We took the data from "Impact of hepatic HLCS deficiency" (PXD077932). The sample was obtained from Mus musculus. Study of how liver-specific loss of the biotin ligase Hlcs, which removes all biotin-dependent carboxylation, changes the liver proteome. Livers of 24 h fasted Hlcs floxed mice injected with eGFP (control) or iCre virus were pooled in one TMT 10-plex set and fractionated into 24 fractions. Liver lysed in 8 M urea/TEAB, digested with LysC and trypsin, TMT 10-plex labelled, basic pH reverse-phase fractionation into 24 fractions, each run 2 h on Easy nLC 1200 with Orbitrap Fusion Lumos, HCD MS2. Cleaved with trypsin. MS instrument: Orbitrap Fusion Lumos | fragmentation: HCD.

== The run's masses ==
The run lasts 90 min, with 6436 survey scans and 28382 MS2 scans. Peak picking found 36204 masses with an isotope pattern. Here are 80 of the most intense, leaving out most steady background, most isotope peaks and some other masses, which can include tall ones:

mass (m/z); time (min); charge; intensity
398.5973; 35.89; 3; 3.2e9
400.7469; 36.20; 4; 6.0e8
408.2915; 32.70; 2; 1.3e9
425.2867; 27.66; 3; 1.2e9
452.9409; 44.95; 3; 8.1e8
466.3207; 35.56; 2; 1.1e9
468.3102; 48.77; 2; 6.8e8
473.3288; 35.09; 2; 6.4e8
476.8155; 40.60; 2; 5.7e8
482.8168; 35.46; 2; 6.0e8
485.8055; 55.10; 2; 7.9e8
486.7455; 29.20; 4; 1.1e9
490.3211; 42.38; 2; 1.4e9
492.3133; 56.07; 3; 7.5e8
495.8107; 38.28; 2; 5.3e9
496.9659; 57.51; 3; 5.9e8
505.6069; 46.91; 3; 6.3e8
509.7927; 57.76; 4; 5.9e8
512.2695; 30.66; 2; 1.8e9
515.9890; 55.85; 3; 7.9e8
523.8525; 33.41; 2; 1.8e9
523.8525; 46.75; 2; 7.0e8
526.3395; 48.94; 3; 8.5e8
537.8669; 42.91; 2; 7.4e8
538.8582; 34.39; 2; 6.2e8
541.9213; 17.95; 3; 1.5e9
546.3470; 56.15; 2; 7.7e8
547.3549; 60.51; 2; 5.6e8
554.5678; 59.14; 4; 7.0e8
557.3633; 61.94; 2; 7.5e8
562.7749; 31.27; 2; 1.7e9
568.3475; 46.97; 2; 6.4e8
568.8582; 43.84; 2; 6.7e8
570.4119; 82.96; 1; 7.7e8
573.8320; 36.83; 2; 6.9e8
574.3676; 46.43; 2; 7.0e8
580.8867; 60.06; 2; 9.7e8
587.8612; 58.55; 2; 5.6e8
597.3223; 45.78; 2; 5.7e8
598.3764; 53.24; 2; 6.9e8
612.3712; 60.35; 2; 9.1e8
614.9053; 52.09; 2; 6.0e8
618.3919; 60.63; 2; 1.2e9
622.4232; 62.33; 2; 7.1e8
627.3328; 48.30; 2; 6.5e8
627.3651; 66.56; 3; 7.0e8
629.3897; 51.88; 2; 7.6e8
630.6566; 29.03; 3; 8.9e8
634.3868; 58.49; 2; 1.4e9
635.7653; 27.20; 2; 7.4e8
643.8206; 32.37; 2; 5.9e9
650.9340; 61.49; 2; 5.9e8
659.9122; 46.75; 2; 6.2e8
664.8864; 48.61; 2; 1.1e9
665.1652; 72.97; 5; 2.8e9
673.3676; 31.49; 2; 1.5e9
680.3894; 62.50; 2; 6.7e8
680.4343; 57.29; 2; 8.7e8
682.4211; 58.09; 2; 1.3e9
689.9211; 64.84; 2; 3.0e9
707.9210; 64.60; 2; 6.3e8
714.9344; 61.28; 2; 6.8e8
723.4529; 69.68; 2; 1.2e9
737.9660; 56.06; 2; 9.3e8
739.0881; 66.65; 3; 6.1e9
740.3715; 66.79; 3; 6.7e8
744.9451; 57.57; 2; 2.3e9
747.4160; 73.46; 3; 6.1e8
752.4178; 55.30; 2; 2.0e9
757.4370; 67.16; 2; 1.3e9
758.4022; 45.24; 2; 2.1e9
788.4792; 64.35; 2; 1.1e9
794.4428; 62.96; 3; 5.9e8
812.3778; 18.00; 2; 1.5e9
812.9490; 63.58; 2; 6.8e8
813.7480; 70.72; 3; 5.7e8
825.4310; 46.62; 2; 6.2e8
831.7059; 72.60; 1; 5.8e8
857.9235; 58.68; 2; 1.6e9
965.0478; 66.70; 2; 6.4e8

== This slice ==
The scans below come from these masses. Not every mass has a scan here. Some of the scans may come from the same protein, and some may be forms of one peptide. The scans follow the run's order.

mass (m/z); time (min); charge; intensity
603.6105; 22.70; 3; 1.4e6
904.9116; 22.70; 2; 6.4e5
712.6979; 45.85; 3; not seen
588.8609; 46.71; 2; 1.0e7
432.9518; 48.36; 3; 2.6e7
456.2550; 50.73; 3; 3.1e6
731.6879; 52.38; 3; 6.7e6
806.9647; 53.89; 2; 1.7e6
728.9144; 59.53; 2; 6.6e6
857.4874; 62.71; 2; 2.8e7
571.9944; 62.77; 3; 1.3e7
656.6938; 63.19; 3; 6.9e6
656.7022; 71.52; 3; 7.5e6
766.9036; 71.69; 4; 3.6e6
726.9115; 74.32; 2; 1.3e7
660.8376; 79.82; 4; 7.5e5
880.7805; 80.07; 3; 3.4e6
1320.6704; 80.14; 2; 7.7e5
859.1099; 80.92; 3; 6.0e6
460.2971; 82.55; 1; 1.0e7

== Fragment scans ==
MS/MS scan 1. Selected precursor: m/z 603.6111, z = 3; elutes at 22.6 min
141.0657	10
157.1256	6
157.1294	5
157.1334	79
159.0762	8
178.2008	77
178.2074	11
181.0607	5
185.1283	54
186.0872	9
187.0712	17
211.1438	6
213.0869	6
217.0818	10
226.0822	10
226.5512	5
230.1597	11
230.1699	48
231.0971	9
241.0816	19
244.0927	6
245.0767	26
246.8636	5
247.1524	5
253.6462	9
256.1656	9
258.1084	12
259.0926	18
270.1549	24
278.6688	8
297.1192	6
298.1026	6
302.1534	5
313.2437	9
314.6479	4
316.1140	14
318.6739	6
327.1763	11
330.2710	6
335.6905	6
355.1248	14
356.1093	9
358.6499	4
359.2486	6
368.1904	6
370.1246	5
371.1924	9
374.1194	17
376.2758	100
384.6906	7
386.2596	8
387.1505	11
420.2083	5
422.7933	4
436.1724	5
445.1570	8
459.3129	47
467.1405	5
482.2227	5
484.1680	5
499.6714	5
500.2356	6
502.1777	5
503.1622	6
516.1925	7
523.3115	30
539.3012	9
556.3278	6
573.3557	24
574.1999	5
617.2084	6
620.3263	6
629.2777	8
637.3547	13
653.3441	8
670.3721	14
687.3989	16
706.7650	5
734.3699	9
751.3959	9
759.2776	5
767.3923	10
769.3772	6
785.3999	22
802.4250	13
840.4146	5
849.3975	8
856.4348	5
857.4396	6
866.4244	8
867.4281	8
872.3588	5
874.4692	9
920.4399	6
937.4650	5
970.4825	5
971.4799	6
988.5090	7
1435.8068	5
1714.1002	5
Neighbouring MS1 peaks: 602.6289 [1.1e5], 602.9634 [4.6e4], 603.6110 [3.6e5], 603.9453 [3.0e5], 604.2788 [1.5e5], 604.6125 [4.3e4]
Fragment ions: 157.13 [a2]; 185.13 [b2]; 230.17 [cleaved tag]; 253.65 [y2-NH3 2+]; 256.17 [b3]; 258.11 [AAD internal]; 298.10 [ADE-H2O internal]; 316.11 [ADE internal]; 356.11 [DEE-H2O internal]; 359.25 [y1-NH3]; 371.19 [b4]; 374.12 [DEE internal]; 376.28 [y1]; 387.15 [AADE internal]; 445.16 [ADEE internal]; 459.31 [y2-CH4SO]; 482.22 [b5-H2O]; 500.24 [b5]; 502.18 [EEEN internal]; 503.16 [DEEE internal]; 523.31 [y2]; 573.36 [y3-CH4SO]; 620.33 [y3-NH3]; 629.28 [b6]; 637.35 [y3]; 687.40 [y4-CH4SO]; 734.37 [y4-NH3]; 751.40 [y4]; 802.43 [y5-CH4SO]; 849.40 [y5-NH3]; 866.42 [y5]; 867.43 [y5 iso1]; 872.36 [b8]; 920.44 [y6-NH3]; 937.47 [y6]
Assignment: LAADEEENADNNM[+15.9949]K[+229.1629]
Certainty: 99%
Protein: Transferrin receptor protein 1 (Tfrc, Q62351)

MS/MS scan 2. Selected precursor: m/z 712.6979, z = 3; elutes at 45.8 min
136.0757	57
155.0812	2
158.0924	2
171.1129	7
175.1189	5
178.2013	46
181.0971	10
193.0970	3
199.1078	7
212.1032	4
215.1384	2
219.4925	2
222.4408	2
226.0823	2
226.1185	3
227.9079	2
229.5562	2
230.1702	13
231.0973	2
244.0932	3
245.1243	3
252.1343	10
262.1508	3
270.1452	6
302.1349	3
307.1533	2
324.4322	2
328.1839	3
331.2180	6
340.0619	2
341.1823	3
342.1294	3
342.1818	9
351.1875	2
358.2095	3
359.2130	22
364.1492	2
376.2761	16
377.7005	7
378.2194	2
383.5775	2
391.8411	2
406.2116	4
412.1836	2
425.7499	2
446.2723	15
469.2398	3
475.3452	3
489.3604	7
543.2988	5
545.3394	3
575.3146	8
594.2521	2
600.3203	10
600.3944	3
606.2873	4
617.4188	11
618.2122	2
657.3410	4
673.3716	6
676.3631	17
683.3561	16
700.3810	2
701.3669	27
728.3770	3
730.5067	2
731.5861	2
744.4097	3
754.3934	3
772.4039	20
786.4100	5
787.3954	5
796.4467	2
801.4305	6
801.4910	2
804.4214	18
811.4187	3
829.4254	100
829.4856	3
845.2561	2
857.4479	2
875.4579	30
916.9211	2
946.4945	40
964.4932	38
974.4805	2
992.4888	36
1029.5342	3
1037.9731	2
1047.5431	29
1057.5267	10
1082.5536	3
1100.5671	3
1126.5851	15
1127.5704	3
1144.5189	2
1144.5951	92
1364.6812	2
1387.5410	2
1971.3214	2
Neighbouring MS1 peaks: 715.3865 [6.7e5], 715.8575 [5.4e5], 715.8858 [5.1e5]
Fragment ions: 136.08 [Y immonium]; 158.09 [y1-NH3]; 171.11 [PT-CO internal]; 175.12 [y1]; 181.10 [PT-H2O internal]; 199.11 [PT internal]; 230.17 [cleaved tag]; 231.10 [TE internal]; 245.12 [y2-NH3]; 252.13 [PTA-H2O internal]; 262.15 [y2]; 270.15 [PTA internal]; 302.13 [TEA internal]; 331.22 [a1]; 341.18 [PTAA internal]; 358.21 [y3-NH3]; 359.21 [b1]; 446.27 [y4]; 469.24 [PTAAQ internal]; 543.30 [b3]; 575.31 [y5]; 600.32 [b4]; 673.37 [a5]; 676.36 [y6]; 683.36 [b5-H2O]; 701.37 [b5]; 744.41 [a6]; 754.39 [b6-H2O]; 772.40 [b6]; 786.41 [y7-H2O]; 787.40 [y7-NH3]; 801.43 [a7]; 804.42 [y7]; 811.42 [b7-H2O]; 829.43 [b7]; 857.45 [y8-H2O]; 875.46 [y8]; 946.49 [y9]; 964.49 [a8]; 974.48 [b8-H2O]; 992.49 [b8]; 1029.53 [y10-H2O]; 1047.54 [y10]; 1126.59 [y11-H2O]; 1127.57 [y11-NH3]; 1144.60 [y11]; 1364.68 [y13]
Assignment: [+229.1629]-EPSGTAGYPTAAQTEALSR
Certainty: 99%
Protein: Cytoplasmic tRNA 2-thiolation protein 2 (Ctu2, Q3U308)

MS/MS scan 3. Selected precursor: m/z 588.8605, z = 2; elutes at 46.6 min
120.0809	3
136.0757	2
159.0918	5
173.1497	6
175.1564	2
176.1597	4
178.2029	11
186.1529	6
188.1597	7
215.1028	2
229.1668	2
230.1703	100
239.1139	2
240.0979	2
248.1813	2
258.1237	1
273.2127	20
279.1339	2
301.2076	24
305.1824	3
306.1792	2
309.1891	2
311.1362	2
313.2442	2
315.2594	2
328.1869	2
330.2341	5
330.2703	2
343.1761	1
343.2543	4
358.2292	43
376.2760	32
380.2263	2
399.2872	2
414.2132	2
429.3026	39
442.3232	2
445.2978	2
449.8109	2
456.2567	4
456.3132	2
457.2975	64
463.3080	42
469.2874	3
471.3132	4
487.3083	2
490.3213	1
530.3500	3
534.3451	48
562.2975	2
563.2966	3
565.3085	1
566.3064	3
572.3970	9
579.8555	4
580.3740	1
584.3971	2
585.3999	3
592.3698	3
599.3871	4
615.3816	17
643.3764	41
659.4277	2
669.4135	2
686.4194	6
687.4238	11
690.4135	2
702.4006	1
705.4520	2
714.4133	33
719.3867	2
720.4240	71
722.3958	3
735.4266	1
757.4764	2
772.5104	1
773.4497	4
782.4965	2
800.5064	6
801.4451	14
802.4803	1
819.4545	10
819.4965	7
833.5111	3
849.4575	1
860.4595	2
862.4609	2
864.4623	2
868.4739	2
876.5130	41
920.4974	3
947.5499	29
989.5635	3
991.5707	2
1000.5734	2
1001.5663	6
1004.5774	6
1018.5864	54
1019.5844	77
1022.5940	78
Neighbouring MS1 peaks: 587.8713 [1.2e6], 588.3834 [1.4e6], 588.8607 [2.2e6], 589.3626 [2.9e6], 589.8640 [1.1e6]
Fragment ions: 159.09 [W immonium]; 230.17 [cleaved tag]; 258.12 [WA internal]; 273.21 [a1]; 301.21 [b1]; 330.23 [a2]; 343.18 [GVW internal]; 358.23 [b2]; 376.28 [y1]; 414.21 [GVWA internal]; 429.30 [a3]; 445.30 [y2-H2O]; 457.30 [b3]; 463.31 [y2]; 534.35 [y3]; 579.86 [precursor-H2O 2+]; 615.38 [a4]; 643.38 [b4]; 686.42 [a5]; 714.41 [b5]; 720.42 [y4]; 773.45 [a6]; 801.45 [b6]; 819.50 [y5]; 876.51 [y6]
Assignment: [+229.1629]-AGVWASK[+229.1629]
Certainty: 99%
Protein: Sarcosine dehydrogenase, mitochondrial (Sardh, Q99LB7)

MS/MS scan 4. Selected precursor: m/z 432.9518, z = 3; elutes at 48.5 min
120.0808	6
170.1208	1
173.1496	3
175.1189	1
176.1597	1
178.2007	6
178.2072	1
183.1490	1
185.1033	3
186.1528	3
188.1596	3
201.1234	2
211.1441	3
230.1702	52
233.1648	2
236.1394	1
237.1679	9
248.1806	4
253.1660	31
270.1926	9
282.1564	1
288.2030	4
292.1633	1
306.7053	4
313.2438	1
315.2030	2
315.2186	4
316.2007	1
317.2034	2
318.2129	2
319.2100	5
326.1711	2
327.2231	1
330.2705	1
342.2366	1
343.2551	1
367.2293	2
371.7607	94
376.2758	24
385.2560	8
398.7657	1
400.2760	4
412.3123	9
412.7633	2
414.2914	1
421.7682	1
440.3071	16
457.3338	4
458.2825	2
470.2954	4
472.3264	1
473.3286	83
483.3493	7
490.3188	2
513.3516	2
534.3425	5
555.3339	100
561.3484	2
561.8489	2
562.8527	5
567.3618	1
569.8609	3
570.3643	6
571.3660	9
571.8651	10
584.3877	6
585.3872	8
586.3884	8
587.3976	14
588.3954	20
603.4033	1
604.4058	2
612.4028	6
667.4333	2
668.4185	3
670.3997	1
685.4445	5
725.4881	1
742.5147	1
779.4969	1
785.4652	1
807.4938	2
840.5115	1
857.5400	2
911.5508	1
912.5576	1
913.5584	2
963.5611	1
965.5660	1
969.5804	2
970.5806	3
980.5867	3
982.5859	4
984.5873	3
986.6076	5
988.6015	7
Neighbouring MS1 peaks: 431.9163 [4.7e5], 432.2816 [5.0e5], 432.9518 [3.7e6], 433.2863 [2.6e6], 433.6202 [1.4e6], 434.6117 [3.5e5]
Fragment ions: 230.17 [cleaved tag]; 237.17 [y2 2+]; 270.19 [LR internal]; 306.71 [y3-NH3 2+]; 315.22 [y3 2+]; 327.22 [b1]; 371.76 [y4 2+]; 376.28 [y1]; 412.31 [a2]; 412.76 [b5 2+]; 440.31 [b2]; 473.33 [y2]; 555.33 [b3]; 612.40 [y3-NH3]; 668.42 [b4]; 725.49 [y4-NH3]; 742.51 [y4]; 807.49 [b5-NH3]; 840.51 [y5-NH3]; 857.54 [y5]
Assignment: [+229.1629]-PLDLRPK[+229.1629]
Certainty: 99%
Protein: Large ribosomal subunit protein uL29 (Rpl35, Q6ZWV7)

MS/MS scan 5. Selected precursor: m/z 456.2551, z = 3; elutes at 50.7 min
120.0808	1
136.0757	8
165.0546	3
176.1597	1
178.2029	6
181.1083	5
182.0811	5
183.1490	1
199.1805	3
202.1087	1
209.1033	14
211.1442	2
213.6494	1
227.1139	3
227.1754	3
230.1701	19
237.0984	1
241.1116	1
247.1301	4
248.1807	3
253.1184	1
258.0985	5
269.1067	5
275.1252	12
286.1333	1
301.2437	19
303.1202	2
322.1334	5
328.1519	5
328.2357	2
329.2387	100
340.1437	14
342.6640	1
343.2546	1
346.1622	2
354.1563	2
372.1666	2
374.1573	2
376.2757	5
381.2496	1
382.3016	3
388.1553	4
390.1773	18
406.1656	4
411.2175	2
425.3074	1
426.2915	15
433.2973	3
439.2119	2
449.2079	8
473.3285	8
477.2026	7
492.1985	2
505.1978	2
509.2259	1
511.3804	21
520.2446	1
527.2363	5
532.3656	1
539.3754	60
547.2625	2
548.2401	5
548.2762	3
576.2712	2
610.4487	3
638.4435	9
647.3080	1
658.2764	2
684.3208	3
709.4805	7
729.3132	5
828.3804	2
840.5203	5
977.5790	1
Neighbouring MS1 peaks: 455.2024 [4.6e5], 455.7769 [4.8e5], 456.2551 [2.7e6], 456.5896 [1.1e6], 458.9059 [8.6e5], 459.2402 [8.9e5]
Fragment ions: 136.08 [Y immonium]; 181.11 [HA-CO internal]; 182.08 [y1]; 183.15 [PL-CO internal]; 209.10 [HA internal]; 211.14 [PL internal]; 230.17 [cleaved tag]; 241.11 [MH-CO internal]; 247.13 [HH-CO internal]; 253.12 [y2]; 269.11 [MH internal]; 275.13 [HH internal]; 301.24 [a1]; 329.24 [b1]; 340.14 [AMH internal]; 346.16 [HHA internal]; 372.17 [y3-H2O]; 381.25 [PLVA internal]; 390.18 [y3]; 406.17 [MHH internal]; 426.29 [b2]; 439.21 [VAMH internal]; 477.20 [AMHH internal]; 509.23 [y4-H2O]; 511.38 [a3]; 527.24 [y4]; 539.38 [b3]; 610.45 [a4]; 638.44 [b4]; 658.28 [y5]; 709.48 [b5]; 729.31 [y6]; 828.38 [y7]; 840.52 [b6]; 977.58 [b7]
Assignment: [+229.1629]-VPLVAMHHAY
Certainty: 99%
Protein: Sarcosine dehydrogenase, mitochondrial (Sardh, Q99LB7)

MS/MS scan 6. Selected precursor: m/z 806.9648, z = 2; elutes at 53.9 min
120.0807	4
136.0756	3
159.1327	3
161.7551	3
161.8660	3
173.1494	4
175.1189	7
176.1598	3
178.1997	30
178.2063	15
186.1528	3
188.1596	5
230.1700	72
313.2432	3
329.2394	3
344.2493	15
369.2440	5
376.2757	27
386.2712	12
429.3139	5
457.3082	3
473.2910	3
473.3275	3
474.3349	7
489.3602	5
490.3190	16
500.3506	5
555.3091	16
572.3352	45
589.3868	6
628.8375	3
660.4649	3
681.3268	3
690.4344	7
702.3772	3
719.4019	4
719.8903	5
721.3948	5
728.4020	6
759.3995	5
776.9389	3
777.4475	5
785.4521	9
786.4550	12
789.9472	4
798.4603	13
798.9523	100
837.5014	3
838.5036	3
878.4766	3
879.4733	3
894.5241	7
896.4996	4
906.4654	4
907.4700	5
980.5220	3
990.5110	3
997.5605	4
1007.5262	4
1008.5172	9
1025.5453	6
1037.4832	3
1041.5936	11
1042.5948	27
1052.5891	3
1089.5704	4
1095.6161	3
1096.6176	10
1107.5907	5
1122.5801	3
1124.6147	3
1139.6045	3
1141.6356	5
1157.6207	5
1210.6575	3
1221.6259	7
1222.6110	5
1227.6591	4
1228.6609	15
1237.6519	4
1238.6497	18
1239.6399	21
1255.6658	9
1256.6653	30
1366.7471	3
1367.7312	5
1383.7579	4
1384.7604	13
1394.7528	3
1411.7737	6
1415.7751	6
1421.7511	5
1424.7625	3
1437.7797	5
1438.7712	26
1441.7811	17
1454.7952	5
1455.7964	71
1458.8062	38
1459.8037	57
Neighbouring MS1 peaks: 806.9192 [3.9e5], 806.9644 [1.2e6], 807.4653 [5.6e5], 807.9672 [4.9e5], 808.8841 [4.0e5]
Fragment ions: 120.08 [F immonium]; 230.17 [cleaved tag]; 376.28 [y1]; 386.27 [b1]; 429.31 [a2]; 457.31 [b2]; 473.29 [y2-NH3]; 490.32 [y2]; 555.31 [b3-NH3]; 572.34 [b3]; 589.39 [y3]; 690.43 [y4]; 702.38 [b4-NH3]; 719.40 [b4]; 759.40 [b5-NH3]; 837.50 [y5]; 894.52 [y6]; 906.47 [b6-NH3]; 1041.59 [y7]; 1227.66 [y9]; 1237.65 [b9]
Assignment: [+229.1629]-RADFGFTVNK[+229.1629]
Certainty: 99%
Protein: Sarcosine dehydrogenase, mitochondrial (Sardh, Q99LB7)

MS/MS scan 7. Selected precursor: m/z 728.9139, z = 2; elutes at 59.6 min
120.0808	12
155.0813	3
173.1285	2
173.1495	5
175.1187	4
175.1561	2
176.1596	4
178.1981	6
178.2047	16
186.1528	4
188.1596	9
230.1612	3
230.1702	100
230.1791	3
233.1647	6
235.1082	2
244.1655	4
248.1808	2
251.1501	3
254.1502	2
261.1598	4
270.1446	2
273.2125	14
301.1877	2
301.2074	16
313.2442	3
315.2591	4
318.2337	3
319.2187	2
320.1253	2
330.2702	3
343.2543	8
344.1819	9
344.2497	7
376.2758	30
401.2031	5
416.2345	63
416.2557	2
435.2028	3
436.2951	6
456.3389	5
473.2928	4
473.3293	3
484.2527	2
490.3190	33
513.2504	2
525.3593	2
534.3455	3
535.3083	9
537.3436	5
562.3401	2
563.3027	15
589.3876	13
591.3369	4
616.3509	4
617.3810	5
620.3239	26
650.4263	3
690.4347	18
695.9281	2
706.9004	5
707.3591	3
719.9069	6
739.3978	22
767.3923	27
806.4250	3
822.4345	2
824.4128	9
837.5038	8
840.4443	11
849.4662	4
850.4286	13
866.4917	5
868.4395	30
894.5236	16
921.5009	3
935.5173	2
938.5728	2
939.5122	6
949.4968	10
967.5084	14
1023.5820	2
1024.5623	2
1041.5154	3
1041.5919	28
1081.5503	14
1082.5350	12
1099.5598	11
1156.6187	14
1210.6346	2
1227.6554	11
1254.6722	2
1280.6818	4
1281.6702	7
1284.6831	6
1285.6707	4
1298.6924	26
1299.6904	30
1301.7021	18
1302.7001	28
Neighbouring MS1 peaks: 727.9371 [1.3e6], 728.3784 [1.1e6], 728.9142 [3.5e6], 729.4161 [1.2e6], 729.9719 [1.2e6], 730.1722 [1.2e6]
Against scan 6, this peptide measures about 156.10 Da lighter. The peaks in common include that scan's y1, y2, y3, y4, y5, y6 and y7. Moved by the same mass: that scan's b2 to 301.21 (b1 here), b3 to 416.23 (b2 here), b4 to 563.30 (b3 here), b9 to 1081.55 (b8 here).
Fragment ions: 120.08 [F immonium]; 230.17 [cleaved tag]; 273.21 [a1]; 301.21 [b1]; 320.13 [DFG internal]; 376.28 [y1]; 416.23 [b2]; 473.29 [y2-NH3]; 490.32 [y2]; 535.31 [a3]; 563.30 [b3]; 589.39 [y3]; 620.32 [b4]; 690.43 [y4]; 719.91 [precursor-H2O 2+]; 739.40 [a5]; 767.39 [b5]; 837.50 [y5]; 840.44 [a6]; 850.43 [b6-H2O]; 868.44 [b6]; 894.52 [y6]; 939.51 [a7]; 949.50 [b7-H2O]; 967.51 [b7]; 1023.58 [y7-H2O]; 1024.56 [y7-NH3]; 1041.59 [y7]; 1081.55 [b8]; 1156.62 [y8]
Assignment: [+229.1629]-ADFGFTVNK[+229.1629]
Certainty: 99%
Protein: Sarcosine dehydrogenase, mitochondrial (Sardh, Q99LB7)

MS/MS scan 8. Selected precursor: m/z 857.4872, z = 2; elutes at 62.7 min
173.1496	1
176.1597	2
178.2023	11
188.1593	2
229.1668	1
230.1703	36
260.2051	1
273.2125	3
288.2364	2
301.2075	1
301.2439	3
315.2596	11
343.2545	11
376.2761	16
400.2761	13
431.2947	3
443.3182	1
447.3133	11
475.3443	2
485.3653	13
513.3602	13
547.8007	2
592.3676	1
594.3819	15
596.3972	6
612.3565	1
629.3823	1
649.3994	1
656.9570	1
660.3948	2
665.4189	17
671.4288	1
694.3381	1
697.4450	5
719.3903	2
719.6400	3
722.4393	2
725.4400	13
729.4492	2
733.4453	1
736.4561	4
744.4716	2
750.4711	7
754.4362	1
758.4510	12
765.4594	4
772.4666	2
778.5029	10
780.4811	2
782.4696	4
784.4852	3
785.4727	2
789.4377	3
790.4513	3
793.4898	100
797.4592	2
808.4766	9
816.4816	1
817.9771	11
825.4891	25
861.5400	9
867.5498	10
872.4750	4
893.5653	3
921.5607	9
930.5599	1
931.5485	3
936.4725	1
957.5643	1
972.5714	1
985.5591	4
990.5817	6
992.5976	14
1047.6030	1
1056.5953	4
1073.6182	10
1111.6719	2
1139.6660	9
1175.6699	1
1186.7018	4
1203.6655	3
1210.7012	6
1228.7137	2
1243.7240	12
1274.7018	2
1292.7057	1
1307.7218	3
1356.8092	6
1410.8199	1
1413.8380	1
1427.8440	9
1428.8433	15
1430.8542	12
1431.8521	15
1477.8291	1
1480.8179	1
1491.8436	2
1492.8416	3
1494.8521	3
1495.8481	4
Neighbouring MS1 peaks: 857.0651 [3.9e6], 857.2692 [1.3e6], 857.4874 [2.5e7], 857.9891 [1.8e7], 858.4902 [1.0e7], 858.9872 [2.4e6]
Fragment ions: 230.17 [cleaved tag]; 315.26 [a1]; 343.25 [b1]; 376.28 [y1]; 400.28 [b2]; 447.31 [y2]; 485.37 [a3]; 513.36 [b3]; 594.38 [y3]; 596.40 [b4-CH4SO]; 660.39 [b4]; 665.42 [y4]; 725.44 [b5-CH4SO]; 778.50 [y5]; 789.44 [b5]; 825.49 [precursor-CH4SO 2+]; 861.54 [y6-CH4SO]; 872.48 [b6-CH4SO]; 936.47 [b6]; 985.56 [b7-CH4SO]; 990.58 [y7-CH4SO]; 1056.60 [b8-CH4SO]; 1203.67 [b9-CH4SO]; 1274.70 [b10-CH4SO]; 1307.72 [y10-CH4SO]
Assignment: [+229.1629]-LGLM[+15.9949]EM[+15.9949]IAFAK[+229.1629]
Certainty: 99%
Protein: Glycerol-3-phosphate dehydrogenase [NAD(+)], cytoplasmic (Gpd1, P13707) (or a close relative)

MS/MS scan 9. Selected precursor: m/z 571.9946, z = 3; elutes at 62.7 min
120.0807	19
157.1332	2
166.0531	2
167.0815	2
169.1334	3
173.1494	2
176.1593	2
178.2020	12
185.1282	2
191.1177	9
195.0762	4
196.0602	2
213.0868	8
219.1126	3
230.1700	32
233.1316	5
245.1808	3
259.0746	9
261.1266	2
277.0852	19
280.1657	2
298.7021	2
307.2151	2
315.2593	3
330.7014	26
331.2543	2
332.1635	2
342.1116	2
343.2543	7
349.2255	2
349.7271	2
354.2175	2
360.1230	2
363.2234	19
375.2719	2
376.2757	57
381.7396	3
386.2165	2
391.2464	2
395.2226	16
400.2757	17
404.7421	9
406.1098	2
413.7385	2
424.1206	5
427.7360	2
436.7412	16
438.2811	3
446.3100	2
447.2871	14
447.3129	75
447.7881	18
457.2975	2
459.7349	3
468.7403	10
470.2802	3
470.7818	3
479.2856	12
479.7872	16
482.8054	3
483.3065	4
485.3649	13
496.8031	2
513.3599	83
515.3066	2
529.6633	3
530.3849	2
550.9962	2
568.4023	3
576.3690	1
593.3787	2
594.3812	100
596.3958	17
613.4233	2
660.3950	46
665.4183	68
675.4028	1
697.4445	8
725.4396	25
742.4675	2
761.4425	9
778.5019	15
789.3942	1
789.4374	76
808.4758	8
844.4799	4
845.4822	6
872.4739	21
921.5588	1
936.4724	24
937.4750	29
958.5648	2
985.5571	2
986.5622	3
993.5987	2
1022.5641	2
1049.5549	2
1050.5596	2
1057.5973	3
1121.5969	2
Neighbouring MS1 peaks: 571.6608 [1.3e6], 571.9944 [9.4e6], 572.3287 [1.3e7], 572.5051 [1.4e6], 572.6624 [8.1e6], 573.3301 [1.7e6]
Same neutral mass as scan 8, in a different charge state and at about the same time. Shared peaks include that scan's b4, b5, b6, y1, y2, y3, y4 and y5.
Fragment ions: 120.08 [F immonium]; 157.13 [IA-CO internal]; 185.13 [IA internal]; 191.12 [AF-CO internal]; 219.11 [AF internal]; 230.17 [cleaved tag]; 233.13 [LM[+15.9949]-CO internal]; 259.07 [M[+15.9949]E-H2O internal]; 261.13 [LM[+15.9949] internal]; 277.09 [M[+15.9949]E internal]; 315.26 [a1]; 332.16 [M[+15.9949]IA internal]; 343.25 [b1]; 376.28 [y1]; 400.28 [b2]; 406.11 [M[+15.9949]EM[+15.9949]-H2O internal]; 424.12 [M[+15.9949]EM[+15.9949] internal]; 447.31 [y2]; 485.36 [a3]; 513.36 [b3]; 576.37 [y3-H2O]; 594.38 [y3]; 596.40 [b4-CH4SO]; 660.40 [b4]; 665.42 [y4]; 725.44 [b5-CH4SO]; 761.44 [a5]; 778.50 [y5]; 789.44 [b5]; 872.47 [b6-CH4SO]; 936.47 [b6]; 937.48 [b6 iso1]; 985.56 [b7-CH4SO]; 1049.55 [b7]; 1050.56 [b7 iso1]
Assignment: [+229.1629]-LGLM[+15.9949]EM[+15.9949]IAFAK[+229.1629]
Certainty: 99%
Protein: Glycerol-3-phosphate dehydrogenase [NAD(+)], cytoplasmic (Gpd1, P13707) (or a close relative)

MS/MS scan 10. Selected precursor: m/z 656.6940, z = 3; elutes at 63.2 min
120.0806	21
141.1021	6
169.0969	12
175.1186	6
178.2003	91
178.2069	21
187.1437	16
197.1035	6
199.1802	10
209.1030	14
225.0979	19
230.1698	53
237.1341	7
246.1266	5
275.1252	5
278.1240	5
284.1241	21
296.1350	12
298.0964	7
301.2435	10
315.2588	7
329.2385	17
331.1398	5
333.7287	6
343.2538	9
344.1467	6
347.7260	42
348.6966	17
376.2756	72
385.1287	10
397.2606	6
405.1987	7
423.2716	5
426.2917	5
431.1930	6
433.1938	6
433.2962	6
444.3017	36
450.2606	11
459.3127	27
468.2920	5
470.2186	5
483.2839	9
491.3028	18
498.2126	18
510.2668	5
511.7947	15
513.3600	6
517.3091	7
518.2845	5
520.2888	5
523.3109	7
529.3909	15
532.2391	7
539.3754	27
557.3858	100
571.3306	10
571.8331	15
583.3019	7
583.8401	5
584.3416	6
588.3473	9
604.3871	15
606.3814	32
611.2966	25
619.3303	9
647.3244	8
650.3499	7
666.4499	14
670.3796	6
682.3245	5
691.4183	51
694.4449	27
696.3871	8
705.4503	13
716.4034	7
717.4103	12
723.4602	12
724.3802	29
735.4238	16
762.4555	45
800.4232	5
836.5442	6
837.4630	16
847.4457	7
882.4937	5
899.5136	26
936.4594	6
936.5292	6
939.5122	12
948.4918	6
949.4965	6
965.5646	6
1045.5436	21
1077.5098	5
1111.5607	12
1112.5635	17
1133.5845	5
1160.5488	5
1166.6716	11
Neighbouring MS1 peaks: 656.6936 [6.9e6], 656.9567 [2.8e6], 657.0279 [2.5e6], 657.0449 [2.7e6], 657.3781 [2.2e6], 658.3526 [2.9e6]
Fragment ions: 120.08 [F immonium]; 230.17 [cleaved tag]; 315.26 [a1]; 343.25 [b1]; 347.73 [b4 2+]; 376.28 [y1]; 397.26 [b5 2+]; 426.29 [b2-H2O]; 444.30 [b2]; 459.31 [y2-CH4SO]; 483.28 [b7 2+]; 511.79 [b8 2+]; 523.31 [y2]; 529.39 [a3]; 539.38 [b3-H2O]; 557.39 [b3]; 606.38 [y3-CH4SO]; 666.45 [a4]; 670.38 [y3]; 694.44 [b4]; 735.42 [y4-CH4SO]; 882.49 [y5-CH4SO]; 939.51 [y6-CH4SO]; 965.56 [b7]; 1111.56 [y8-CH4SO]; 1112.56 [y8-CH4SO iso1]
Assignment: [+229.1629]-LTLHVGDGFEFM[+15.9949]K[+229.1629]
Certainty: 99%
Protein: Spermidine synthase (Srm, Q64674)

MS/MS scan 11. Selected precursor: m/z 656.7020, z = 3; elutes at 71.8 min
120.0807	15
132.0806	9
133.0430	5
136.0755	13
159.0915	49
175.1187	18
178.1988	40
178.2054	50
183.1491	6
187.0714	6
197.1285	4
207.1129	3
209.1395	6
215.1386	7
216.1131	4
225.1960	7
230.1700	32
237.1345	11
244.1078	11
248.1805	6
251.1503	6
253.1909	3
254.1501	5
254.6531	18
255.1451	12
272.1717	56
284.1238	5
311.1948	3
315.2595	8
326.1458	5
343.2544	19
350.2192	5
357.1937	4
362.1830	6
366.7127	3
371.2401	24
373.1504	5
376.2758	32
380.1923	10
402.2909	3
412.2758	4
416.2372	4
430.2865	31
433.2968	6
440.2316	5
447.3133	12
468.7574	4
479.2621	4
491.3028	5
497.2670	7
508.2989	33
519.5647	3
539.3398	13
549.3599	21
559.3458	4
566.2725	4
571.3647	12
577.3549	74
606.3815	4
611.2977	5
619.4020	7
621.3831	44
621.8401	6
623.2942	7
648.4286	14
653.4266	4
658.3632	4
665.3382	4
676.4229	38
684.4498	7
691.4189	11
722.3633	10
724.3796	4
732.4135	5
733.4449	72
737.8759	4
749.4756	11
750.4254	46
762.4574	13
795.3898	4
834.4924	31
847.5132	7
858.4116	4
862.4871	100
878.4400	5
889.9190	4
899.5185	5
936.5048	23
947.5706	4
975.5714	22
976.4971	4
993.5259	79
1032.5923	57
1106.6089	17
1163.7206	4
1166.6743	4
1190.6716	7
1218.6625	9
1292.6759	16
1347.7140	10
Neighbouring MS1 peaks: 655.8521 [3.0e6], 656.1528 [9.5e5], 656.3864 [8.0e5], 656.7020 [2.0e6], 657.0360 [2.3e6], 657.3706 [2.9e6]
Fragment ions: 120.08 [F immonium]; 159.09 [W immonium]; 175.12 [y1]; 187.07 [GE internal]; 197.13 [VP internal]; 209.14 [HV-CO internal]; 216.11 [GW-CO internal]; 230.17 [cleaved tag]; 237.13 [HV internal]; 244.11 [GW internal]; 251.15 [LH internal]; 254.65 [y4 2+]; 255.15 [y2-NH3]; 272.17 [y2]; 311.19 [y5 2+]; 315.26 [a1]; 343.25 [b1]; 350.22 [LHV internal]; 357.19 [LGW internal]; 362.18 [ELH-H2O internal]; 366.71 [y6-H2O 2+]; 371.24 [y3]; 373.15 [GWE internal]; 380.19 [ELH internal]; 402.29 [a2]; 412.28 [b2-H2O]; 430.29 [b2]; 468.76 [y7 2+]; 479.26 [ELHV internal]; 497.27 [y8 2+]; 508.30 [y4]; 549.36 [a3]; 559.35 [b3-H2O]; 566.27 [WELH internal]; 577.35 [b3]; 621.38 [y5]; 648.43 [a4]; 676.42 [b4]; 732.41 [y6-H2O]; 733.44 [b5]; 750.43 [y6]; 834.49 [a6]; 862.49 [b6]; 936.50 [y7]; 947.57 [a7]; 975.57 [b7]; 976.50 [y8-NH3]; 993.53 [y8]; 1032.59 [b8]; 1106.61 [y9]; 1190.67 [a9]; 1218.66 [b9]; 1292.68 [y11]; 1347.71 [b10]
Assignment: [+229.1629]-LSFVGELGWELHVPR
Certainty: 99%
Protein: Sarcosine dehydrogenase, mitochondrial (Sardh, Q99LB7)

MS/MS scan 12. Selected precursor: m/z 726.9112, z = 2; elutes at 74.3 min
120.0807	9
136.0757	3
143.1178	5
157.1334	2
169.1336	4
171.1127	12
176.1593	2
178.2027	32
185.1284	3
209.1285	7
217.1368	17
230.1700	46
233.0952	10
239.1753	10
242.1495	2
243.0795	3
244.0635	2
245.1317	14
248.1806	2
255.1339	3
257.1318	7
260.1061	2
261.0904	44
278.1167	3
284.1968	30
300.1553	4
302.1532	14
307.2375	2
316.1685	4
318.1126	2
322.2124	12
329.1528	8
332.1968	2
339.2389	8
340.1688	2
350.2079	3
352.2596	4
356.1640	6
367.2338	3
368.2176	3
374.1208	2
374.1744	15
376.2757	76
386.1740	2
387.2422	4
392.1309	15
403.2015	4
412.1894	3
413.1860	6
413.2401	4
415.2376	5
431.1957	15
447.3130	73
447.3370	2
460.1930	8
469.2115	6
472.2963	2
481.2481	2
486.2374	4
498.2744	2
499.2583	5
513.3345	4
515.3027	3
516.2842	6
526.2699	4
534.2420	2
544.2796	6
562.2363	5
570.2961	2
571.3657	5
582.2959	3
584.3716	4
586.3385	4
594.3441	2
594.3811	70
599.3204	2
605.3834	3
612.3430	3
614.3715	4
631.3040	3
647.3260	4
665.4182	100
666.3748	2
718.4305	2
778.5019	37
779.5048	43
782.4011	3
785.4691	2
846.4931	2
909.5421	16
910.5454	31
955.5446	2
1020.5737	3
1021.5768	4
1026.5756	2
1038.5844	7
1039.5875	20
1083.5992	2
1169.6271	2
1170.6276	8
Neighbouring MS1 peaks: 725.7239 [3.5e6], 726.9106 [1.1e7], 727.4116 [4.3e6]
Relative to scan 8, this peptide measures about 261.15 Da lighter. Recurring here: scan 8's y1, y2, y3, y4 and y5.
Fragment ions: 120.08 [F immonium]; 143.12 [a2]; 157.13 [IA-CO internal]; 171.11 [b2]; 185.13 [IA internal]; 217.14 [LM-CO internal]; 230.17 [cleaved tag]; 233.10 [ME-CO internal]; 243.08 [ME-H2O internal]; 245.13 [LM internal]; 261.09 [ME internal]; 284.20 [b3]; 302.15 [GLM internal]; 316.17 [MIA internal]; 332.20 [IAF internal]; 356.16 [LME-H2O internal]; 374.12 [MEM-H2O internal]; 374.17 [LME internal]; 376.28 [y1]; 387.24 [a4]; 392.13 [MEM internal]; 415.24 [b4]; 431.20 [GLME internal]; 447.31 [y2]; 516.28 [a5]; 526.27 [b5-H2O]; 544.28 [b5]; 594.38 [y3]; 665.42 [y4]; 778.50 [y5]; 909.54 [y6]; 1020.57 [y7-H2O]; 1038.58 [y7]; 1169.63 [y8]
Assignment: LGLMEMIAFAK[+229.1629]
Certainty: 99%
Protein: Glycerol-3-phosphate dehydrogenase [NAD(+)], cytoplasmic (Gpd1, P13707) (or a close relative)

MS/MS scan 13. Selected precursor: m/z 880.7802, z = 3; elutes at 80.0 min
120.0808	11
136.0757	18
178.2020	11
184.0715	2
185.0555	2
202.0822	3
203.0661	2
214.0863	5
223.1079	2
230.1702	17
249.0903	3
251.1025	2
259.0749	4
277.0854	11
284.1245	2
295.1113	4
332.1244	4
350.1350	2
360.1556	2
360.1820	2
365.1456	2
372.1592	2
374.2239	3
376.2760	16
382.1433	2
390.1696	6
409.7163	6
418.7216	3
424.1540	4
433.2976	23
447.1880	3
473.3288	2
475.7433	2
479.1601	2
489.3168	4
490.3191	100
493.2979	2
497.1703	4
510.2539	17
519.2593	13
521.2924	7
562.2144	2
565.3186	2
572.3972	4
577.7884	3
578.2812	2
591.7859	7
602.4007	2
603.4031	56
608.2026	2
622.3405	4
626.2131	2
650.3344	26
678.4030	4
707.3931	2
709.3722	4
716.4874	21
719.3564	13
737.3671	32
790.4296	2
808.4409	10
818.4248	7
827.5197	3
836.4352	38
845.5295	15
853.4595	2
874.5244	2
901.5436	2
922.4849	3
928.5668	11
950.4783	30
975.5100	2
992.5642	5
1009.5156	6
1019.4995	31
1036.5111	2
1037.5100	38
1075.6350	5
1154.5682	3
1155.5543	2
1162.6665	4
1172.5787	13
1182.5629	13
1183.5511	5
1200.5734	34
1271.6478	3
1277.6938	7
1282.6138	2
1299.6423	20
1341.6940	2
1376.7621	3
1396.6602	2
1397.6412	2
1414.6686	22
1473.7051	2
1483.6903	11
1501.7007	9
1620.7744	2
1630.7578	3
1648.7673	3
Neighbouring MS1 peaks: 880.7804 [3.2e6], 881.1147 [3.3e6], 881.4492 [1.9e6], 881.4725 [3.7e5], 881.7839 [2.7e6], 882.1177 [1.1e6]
Fragment ions: 120.08 [F immonium]; 136.08 [Y immonium]; 184.07 [NS-H2O internal]; 185.06 [DS-H2O internal]; 202.08 [NS internal]; 203.07 [DS internal]; 223.11 [SY-CO internal]; 230.17 [cleaved tag]; 249.09 [M[+15.9949]E-CO internal]; 251.10 [SY internal]; 259.07 [M[+15.9949]E-H2O internal]; 277.09 [M[+15.9949]E internal]; 295.11 [FM[+15.9949] internal]; 332.12 [DSF-H2O internal]; 350.14 [DSF internal]; 365.15 [NSY internal]; 372.16 [M[+15.9949]EL-H2O internal]; 374.22 [b2]; 376.28 [y1]; 382.14 [SFM[+15.9949] internal]; 390.17 [M[+15.9949]EL internal]; 424.15 [FM[+15.9949]E internal]; 433.30 [y2]; 490.32 [y3]; 493.30 [a3]; 497.17 [DSFM[+15.9949] internal]; 521.29 [b3]; 603.40 [y4]; 622.34 [a4]; 650.33 [b4]; 709.37 [a5]; 716.49 [y5]; 719.36 [b5-H2O]; 737.37 [b5]; 808.44 [a6]; 818.42 [b6-H2O]; 827.52 [y6-H2O]; 836.44 [b6]; 845.53 [y6]; 922.48 [a7]; 928.57 [y7-CH4SO]; 950.48 [b7]; 992.56 [y7]; 1009.52 [a8]; 1019.50 [b8-H2O]; 1037.51 [b8]; 1075.64 [y8-CH4SO]; 1162.67 [y9-CH4SO]; 1172.58 [a9]; 1182.56 [b9-H2O]; 1183.55 [b9-NH3]; 1200.57 [b9]; 1271.65 [a10]; 1277.69 [y10-CH4SO]; 1282.61 [b10-NH3]; 1299.64 [b10]; 1341.69 [y10]; 1376.76 [y11-CH4SO]; 1396.66 [b11-H2O]; 1397.64 [b11-NH3]; 1414.67 [b11]; 1473.71 [a12]; 1483.69 [b12-H2O]; 1501.70 [b12]; 1620.77 [a13]; 1630.76 [b13-H2O]; 1648.77 [b13]
Assignment: [+229.1629]-GSFESVNSYVDSFM[+15.9949]ELLGGK[+229.1629]
Certainty: 99%
Protein: Group XIIB secretory phospholipase A2-like protein (Pla2g12b, Q99P27)

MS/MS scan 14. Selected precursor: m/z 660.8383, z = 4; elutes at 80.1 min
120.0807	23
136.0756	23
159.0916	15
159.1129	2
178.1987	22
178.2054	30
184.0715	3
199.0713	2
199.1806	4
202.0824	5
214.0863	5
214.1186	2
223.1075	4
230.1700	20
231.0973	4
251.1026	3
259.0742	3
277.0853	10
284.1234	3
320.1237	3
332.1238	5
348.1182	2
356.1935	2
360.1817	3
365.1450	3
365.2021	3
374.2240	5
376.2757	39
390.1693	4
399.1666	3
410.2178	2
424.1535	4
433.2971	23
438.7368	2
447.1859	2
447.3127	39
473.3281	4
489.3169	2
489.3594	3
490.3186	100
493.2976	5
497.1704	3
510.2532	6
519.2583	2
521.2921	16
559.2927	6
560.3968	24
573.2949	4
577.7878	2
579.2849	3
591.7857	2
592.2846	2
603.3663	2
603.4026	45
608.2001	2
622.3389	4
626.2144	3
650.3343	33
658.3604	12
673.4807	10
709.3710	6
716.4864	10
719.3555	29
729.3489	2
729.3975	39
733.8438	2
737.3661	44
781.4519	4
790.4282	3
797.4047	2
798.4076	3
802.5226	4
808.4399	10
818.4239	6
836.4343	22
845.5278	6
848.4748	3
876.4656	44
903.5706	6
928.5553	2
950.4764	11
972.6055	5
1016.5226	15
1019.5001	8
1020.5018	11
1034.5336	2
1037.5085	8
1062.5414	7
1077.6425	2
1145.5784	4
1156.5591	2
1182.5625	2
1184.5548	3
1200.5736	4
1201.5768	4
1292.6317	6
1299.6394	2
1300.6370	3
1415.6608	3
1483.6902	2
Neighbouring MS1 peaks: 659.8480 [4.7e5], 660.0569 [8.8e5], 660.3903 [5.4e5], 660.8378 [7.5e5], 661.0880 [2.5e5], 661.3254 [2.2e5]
The same neutral mass as scan 13, in a different charge state and at about the same time. Recurring here: that scan's b9, b10, y1, y2, y3, y4, y5 and y6.
Fragment ions: 120.08 [F immonium]; 136.08 [Y immonium]; 184.07 [NS-H2O internal]; 202.08 [NS internal]; 214.12 [VN internal]; 223.11 [SY-CO internal]; 230.17 [cleaved tag]; 251.10 [SY internal]; 259.07 [M[+15.9949]E-H2O internal]; 277.09 [M[+15.9949]E internal]; 365.15 [NSY internal]; 374.22 [b2]; 376.28 [y1]; 390.17 [M[+15.9949]EL internal]; 424.15 [FM[+15.9949]E internal]; 433.30 [y2]; 490.32 [y3]; 493.30 [a3]; 497.17 [DSFM[+15.9949] internal]; 521.29 [b3]; 603.40 [y4]; 622.34 [a4]; 650.33 [b4]; 709.37 [a5]; 716.49 [y5]; 719.36 [b5-H2O]; 737.37 [b5]; 808.44 [a6]; 818.42 [b6-H2O]; 836.43 [b6]; 845.53 [y6]; 950.48 [b7]; 1019.50 [b8-H2O]; 1037.51 [b8]; 1182.56 [b9-H2O]; 1200.57 [b9]; 1201.58 [b9 iso1]; 1299.64 [b10]; 1300.64 [b10 iso1]; 1483.69 [b12-H2O]
Assignment: [+229.1629]-GSFESVNSYVDSFM[+15.9949]ELLGGK[+229.1629]
Certainty: 99%
Protein: Group XIIB secretory phospholipase A2-like protein (Pla2g12b, Q99P27)

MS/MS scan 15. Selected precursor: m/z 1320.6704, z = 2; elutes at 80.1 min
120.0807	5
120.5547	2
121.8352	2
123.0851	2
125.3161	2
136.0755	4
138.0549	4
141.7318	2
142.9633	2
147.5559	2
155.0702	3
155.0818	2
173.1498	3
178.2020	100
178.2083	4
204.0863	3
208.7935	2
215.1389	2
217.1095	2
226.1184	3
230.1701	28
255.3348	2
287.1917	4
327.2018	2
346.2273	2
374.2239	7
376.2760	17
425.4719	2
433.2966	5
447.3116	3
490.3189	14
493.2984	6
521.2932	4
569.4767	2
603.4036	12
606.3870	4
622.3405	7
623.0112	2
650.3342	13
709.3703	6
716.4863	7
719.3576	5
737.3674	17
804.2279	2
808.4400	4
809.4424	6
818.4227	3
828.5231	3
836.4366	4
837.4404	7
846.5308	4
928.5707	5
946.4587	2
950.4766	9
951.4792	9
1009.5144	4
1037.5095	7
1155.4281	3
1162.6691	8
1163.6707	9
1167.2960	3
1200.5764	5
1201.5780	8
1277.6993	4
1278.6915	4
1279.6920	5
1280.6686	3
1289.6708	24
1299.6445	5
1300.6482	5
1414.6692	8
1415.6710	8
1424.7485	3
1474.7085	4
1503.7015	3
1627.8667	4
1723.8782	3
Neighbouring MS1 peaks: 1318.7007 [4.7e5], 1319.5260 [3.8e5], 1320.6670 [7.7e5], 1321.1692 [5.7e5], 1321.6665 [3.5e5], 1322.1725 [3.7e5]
Same neutral mass as scan 14, at another charge and at about the same time. Recurring here: that scan's b8, b9, b10, y1, y2, y3, y4 and y5.
Fragment ions: 120.08 [F immonium]; 136.08 [Y immonium]; 230.17 [cleaved tag]; 287.19 [b1]; 346.23 [a2]; 374.22 [b2]; 376.28 [y1]; 433.30 [y2]; 490.32 [y3]; 493.30 [a3]; 521.29 [b3]; 603.40 [y4]; 622.34 [a4]; 650.33 [b4]; 709.37 [a5]; 716.49 [y5]; 719.36 [b5-H2O]; 737.37 [b5]; 808.44 [a6]; 818.42 [b6-H2O]; 836.44 [b6]; 928.57 [y7-CH4SO]; 950.48 [b7]; 951.48 [b7 iso1]; 1009.51 [a8]; 1037.51 [b8]; 1162.67 [y9-CH4SO]; 1163.67 [y9-CH4SO iso1]; 1200.58 [b9]; 1277.70 [y10-CH4SO]; 1278.69 [y10-CH4SO iso1]; 1279.69 [y10-CH4SO iso2]; 1299.64 [b10]; 1300.65 [b10 iso1]; 1414.67 [b11]; 1415.67 [b11 iso1]
Assignment: [+229.1629]-GSFESVNSYVDSFM[+15.9949]ELLGGK[+229.1629]
Certainty: 99%
Protein: Group XIIB secretory phospholipase A2-like protein (Pla2g12b, Q99P27)

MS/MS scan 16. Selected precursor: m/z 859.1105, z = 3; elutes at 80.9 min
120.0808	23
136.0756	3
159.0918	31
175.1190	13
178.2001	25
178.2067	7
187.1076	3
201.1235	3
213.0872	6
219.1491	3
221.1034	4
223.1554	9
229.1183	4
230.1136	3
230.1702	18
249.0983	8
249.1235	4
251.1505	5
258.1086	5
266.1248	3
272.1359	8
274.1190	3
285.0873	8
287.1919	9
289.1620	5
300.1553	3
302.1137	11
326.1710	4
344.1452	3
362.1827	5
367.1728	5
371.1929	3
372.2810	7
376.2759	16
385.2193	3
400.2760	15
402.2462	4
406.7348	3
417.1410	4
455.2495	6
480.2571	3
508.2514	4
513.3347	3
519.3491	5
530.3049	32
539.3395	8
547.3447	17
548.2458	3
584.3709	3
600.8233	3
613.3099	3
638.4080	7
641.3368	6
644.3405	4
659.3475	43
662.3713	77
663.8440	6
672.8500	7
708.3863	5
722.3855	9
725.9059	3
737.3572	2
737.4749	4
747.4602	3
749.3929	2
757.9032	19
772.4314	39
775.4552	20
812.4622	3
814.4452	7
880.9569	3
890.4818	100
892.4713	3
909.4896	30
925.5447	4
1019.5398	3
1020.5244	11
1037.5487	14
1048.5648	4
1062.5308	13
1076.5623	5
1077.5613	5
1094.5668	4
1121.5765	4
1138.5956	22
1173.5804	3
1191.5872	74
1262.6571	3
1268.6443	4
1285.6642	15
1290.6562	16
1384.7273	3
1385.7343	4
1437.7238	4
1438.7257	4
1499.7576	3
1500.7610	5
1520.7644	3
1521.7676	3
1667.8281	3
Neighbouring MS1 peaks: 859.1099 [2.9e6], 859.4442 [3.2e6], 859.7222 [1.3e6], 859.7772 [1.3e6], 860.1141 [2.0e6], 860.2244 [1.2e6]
Fragment ions: 120.08 [F immonium]; 159.09 [W immonium]; 175.12 [y1]; 201.12 [DL-CO internal]; 223.16 [HI-CO internal]; 229.12 [DL internal]; 230.11 [TQ internal]; 230.17 [cleaved tag]; 249.12 [FT internal]; 251.15 [HI internal]; 258.11 [EGA internal]; 266.12 [QH internal]; 272.14 [y2-NH3]; 274.12 [DW-CO internal]; 287.19 [b1]; 289.16 [y2]; 300.16 [IEG internal]; 302.11 [DW internal]; 344.15 [DLD internal]; 367.17 [TQH internal]; 371.19 [IEGA internal]; 372.28 [a2]; 385.22 [y3-NH3]; 400.28 [b2]; 402.25 [y3]; 417.14 [DWD internal]; 455.25 [y8 2+]; 480.26 [TQHI internal]; 508.25 [QHIE internal]; 519.35 [a3]; 530.30 [y5]; 547.34 [b3]; 641.34 [y6-H2O]; 659.35 [y6]; 662.37 [b4]; 747.46 [a5]; 772.43 [y7]; 775.46 [b5]; 890.48 [b6]; 892.47 [y8-NH3]; 909.49 [y8]; 1019.54 [y9-H2O]; 1020.52 [y9-NH3]; 1037.55 [y9]; 1048.56 [a7]; 1076.56 [b7]; 1077.56 [b7 iso1]; 1121.58 [y10-NH3]; 1138.60 [y10]; 1173.58 [b8-H2O]; 1191.59 [b8]; 1262.66 [a9]; 1268.64 [y11-NH3]; 1285.66 [y11]; 1290.66 [b9]; 1384.73 [y12]; 1385.73 [y12 iso1]; 1437.72 [b10]; 1438.73 [b10 iso1]; 1499.76 [y13]; 1500.76 [y13 iso1]; 1520.76 [b11-H2O]; 1521.77 [b11-H2O iso1]; 1667.83 [y14-H2O]
Assignment: [+229.1629]-GLFDLDWDVFTQHIEGAINR
Certainty: 99%
Protein: Sarcosine dehydrogenase, mitochondrial (Sardh, Q99LB7)

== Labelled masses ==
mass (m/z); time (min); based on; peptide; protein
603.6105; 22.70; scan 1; LAADEEENADNNM[+15.9949]K[+229.1629]; Tfrc
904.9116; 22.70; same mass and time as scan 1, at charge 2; LAADEEENADNNM[+15.9949]K[+229.1629]; Tfrc
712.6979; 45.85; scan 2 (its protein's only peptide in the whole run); [+229.1629]-EPSGTAGYPTAAQTEALSR; Ctu2 (rests on one peptide)
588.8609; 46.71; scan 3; [+229.1629]-AGVWASK[+229.1629]; Sardh
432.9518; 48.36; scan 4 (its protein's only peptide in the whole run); [+229.1629]-PLDLRPK[+229.1629]; Rpl35 (rests on one peptide)
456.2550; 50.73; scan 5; [+229.1629]-VPLVAMHHAY; Sardh
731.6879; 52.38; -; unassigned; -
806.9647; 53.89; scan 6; [+229.1629]-RADFGFTVNK[+229.1629]; Sardh
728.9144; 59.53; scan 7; [+229.1629]-ADFGFTVNK[+229.1629]; Sardh
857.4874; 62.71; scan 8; [+229.1629]-LGLM[+15.9949]EM[+15.9949]IAFAK[+229.1629]; Gpd1 (or a close relative)
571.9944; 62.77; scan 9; [+229.1629]-LGLM[+15.9949]EM[+15.9949]IAFAK[+229.1629]; Gpd1 (or a close relative)
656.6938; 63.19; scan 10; [+229.1629]-LTLHVGDGFEFM[+15.9949]K[+229.1629]; Srm
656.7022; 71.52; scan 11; [+229.1629]-LSFVGELGWELHVPR; Sardh
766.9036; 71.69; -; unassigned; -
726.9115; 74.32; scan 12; LGLMEMIAFAK[+229.1629]; Gpd1 (or a close relative)
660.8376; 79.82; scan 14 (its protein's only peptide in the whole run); [+229.1629]-GSFESVNSYVDSFM[+15.9949]ELLGGK[+229.1629]; Pla2g12b (rests on one peptide)
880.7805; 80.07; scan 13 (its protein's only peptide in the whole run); [+229.1629]-GSFESVNSYVDSFM[+15.9949]ELLGGK[+229.1629]; Pla2g12b (rests on one peptide)
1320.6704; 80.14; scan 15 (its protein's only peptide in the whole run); [+229.1629]-GSFESVNSYVDSFM[+15.9949]ELLGGK[+229.1629]; Pla2g12b (rests on one peptide)
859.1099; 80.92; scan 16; [+229.1629]-GLFDLDWDVFTQHIEGAINR; Sardh
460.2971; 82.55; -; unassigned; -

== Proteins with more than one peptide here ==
- Scans 3, 5, 6, 7, 11 and 16: 6 peptides of Sarcosine dehydrogenase, mitochondrial (Sardh, Q99LB7). These scans cover residues 272-278, 287-296, 349-368, 728-742 and 855-864 of its 919 residues.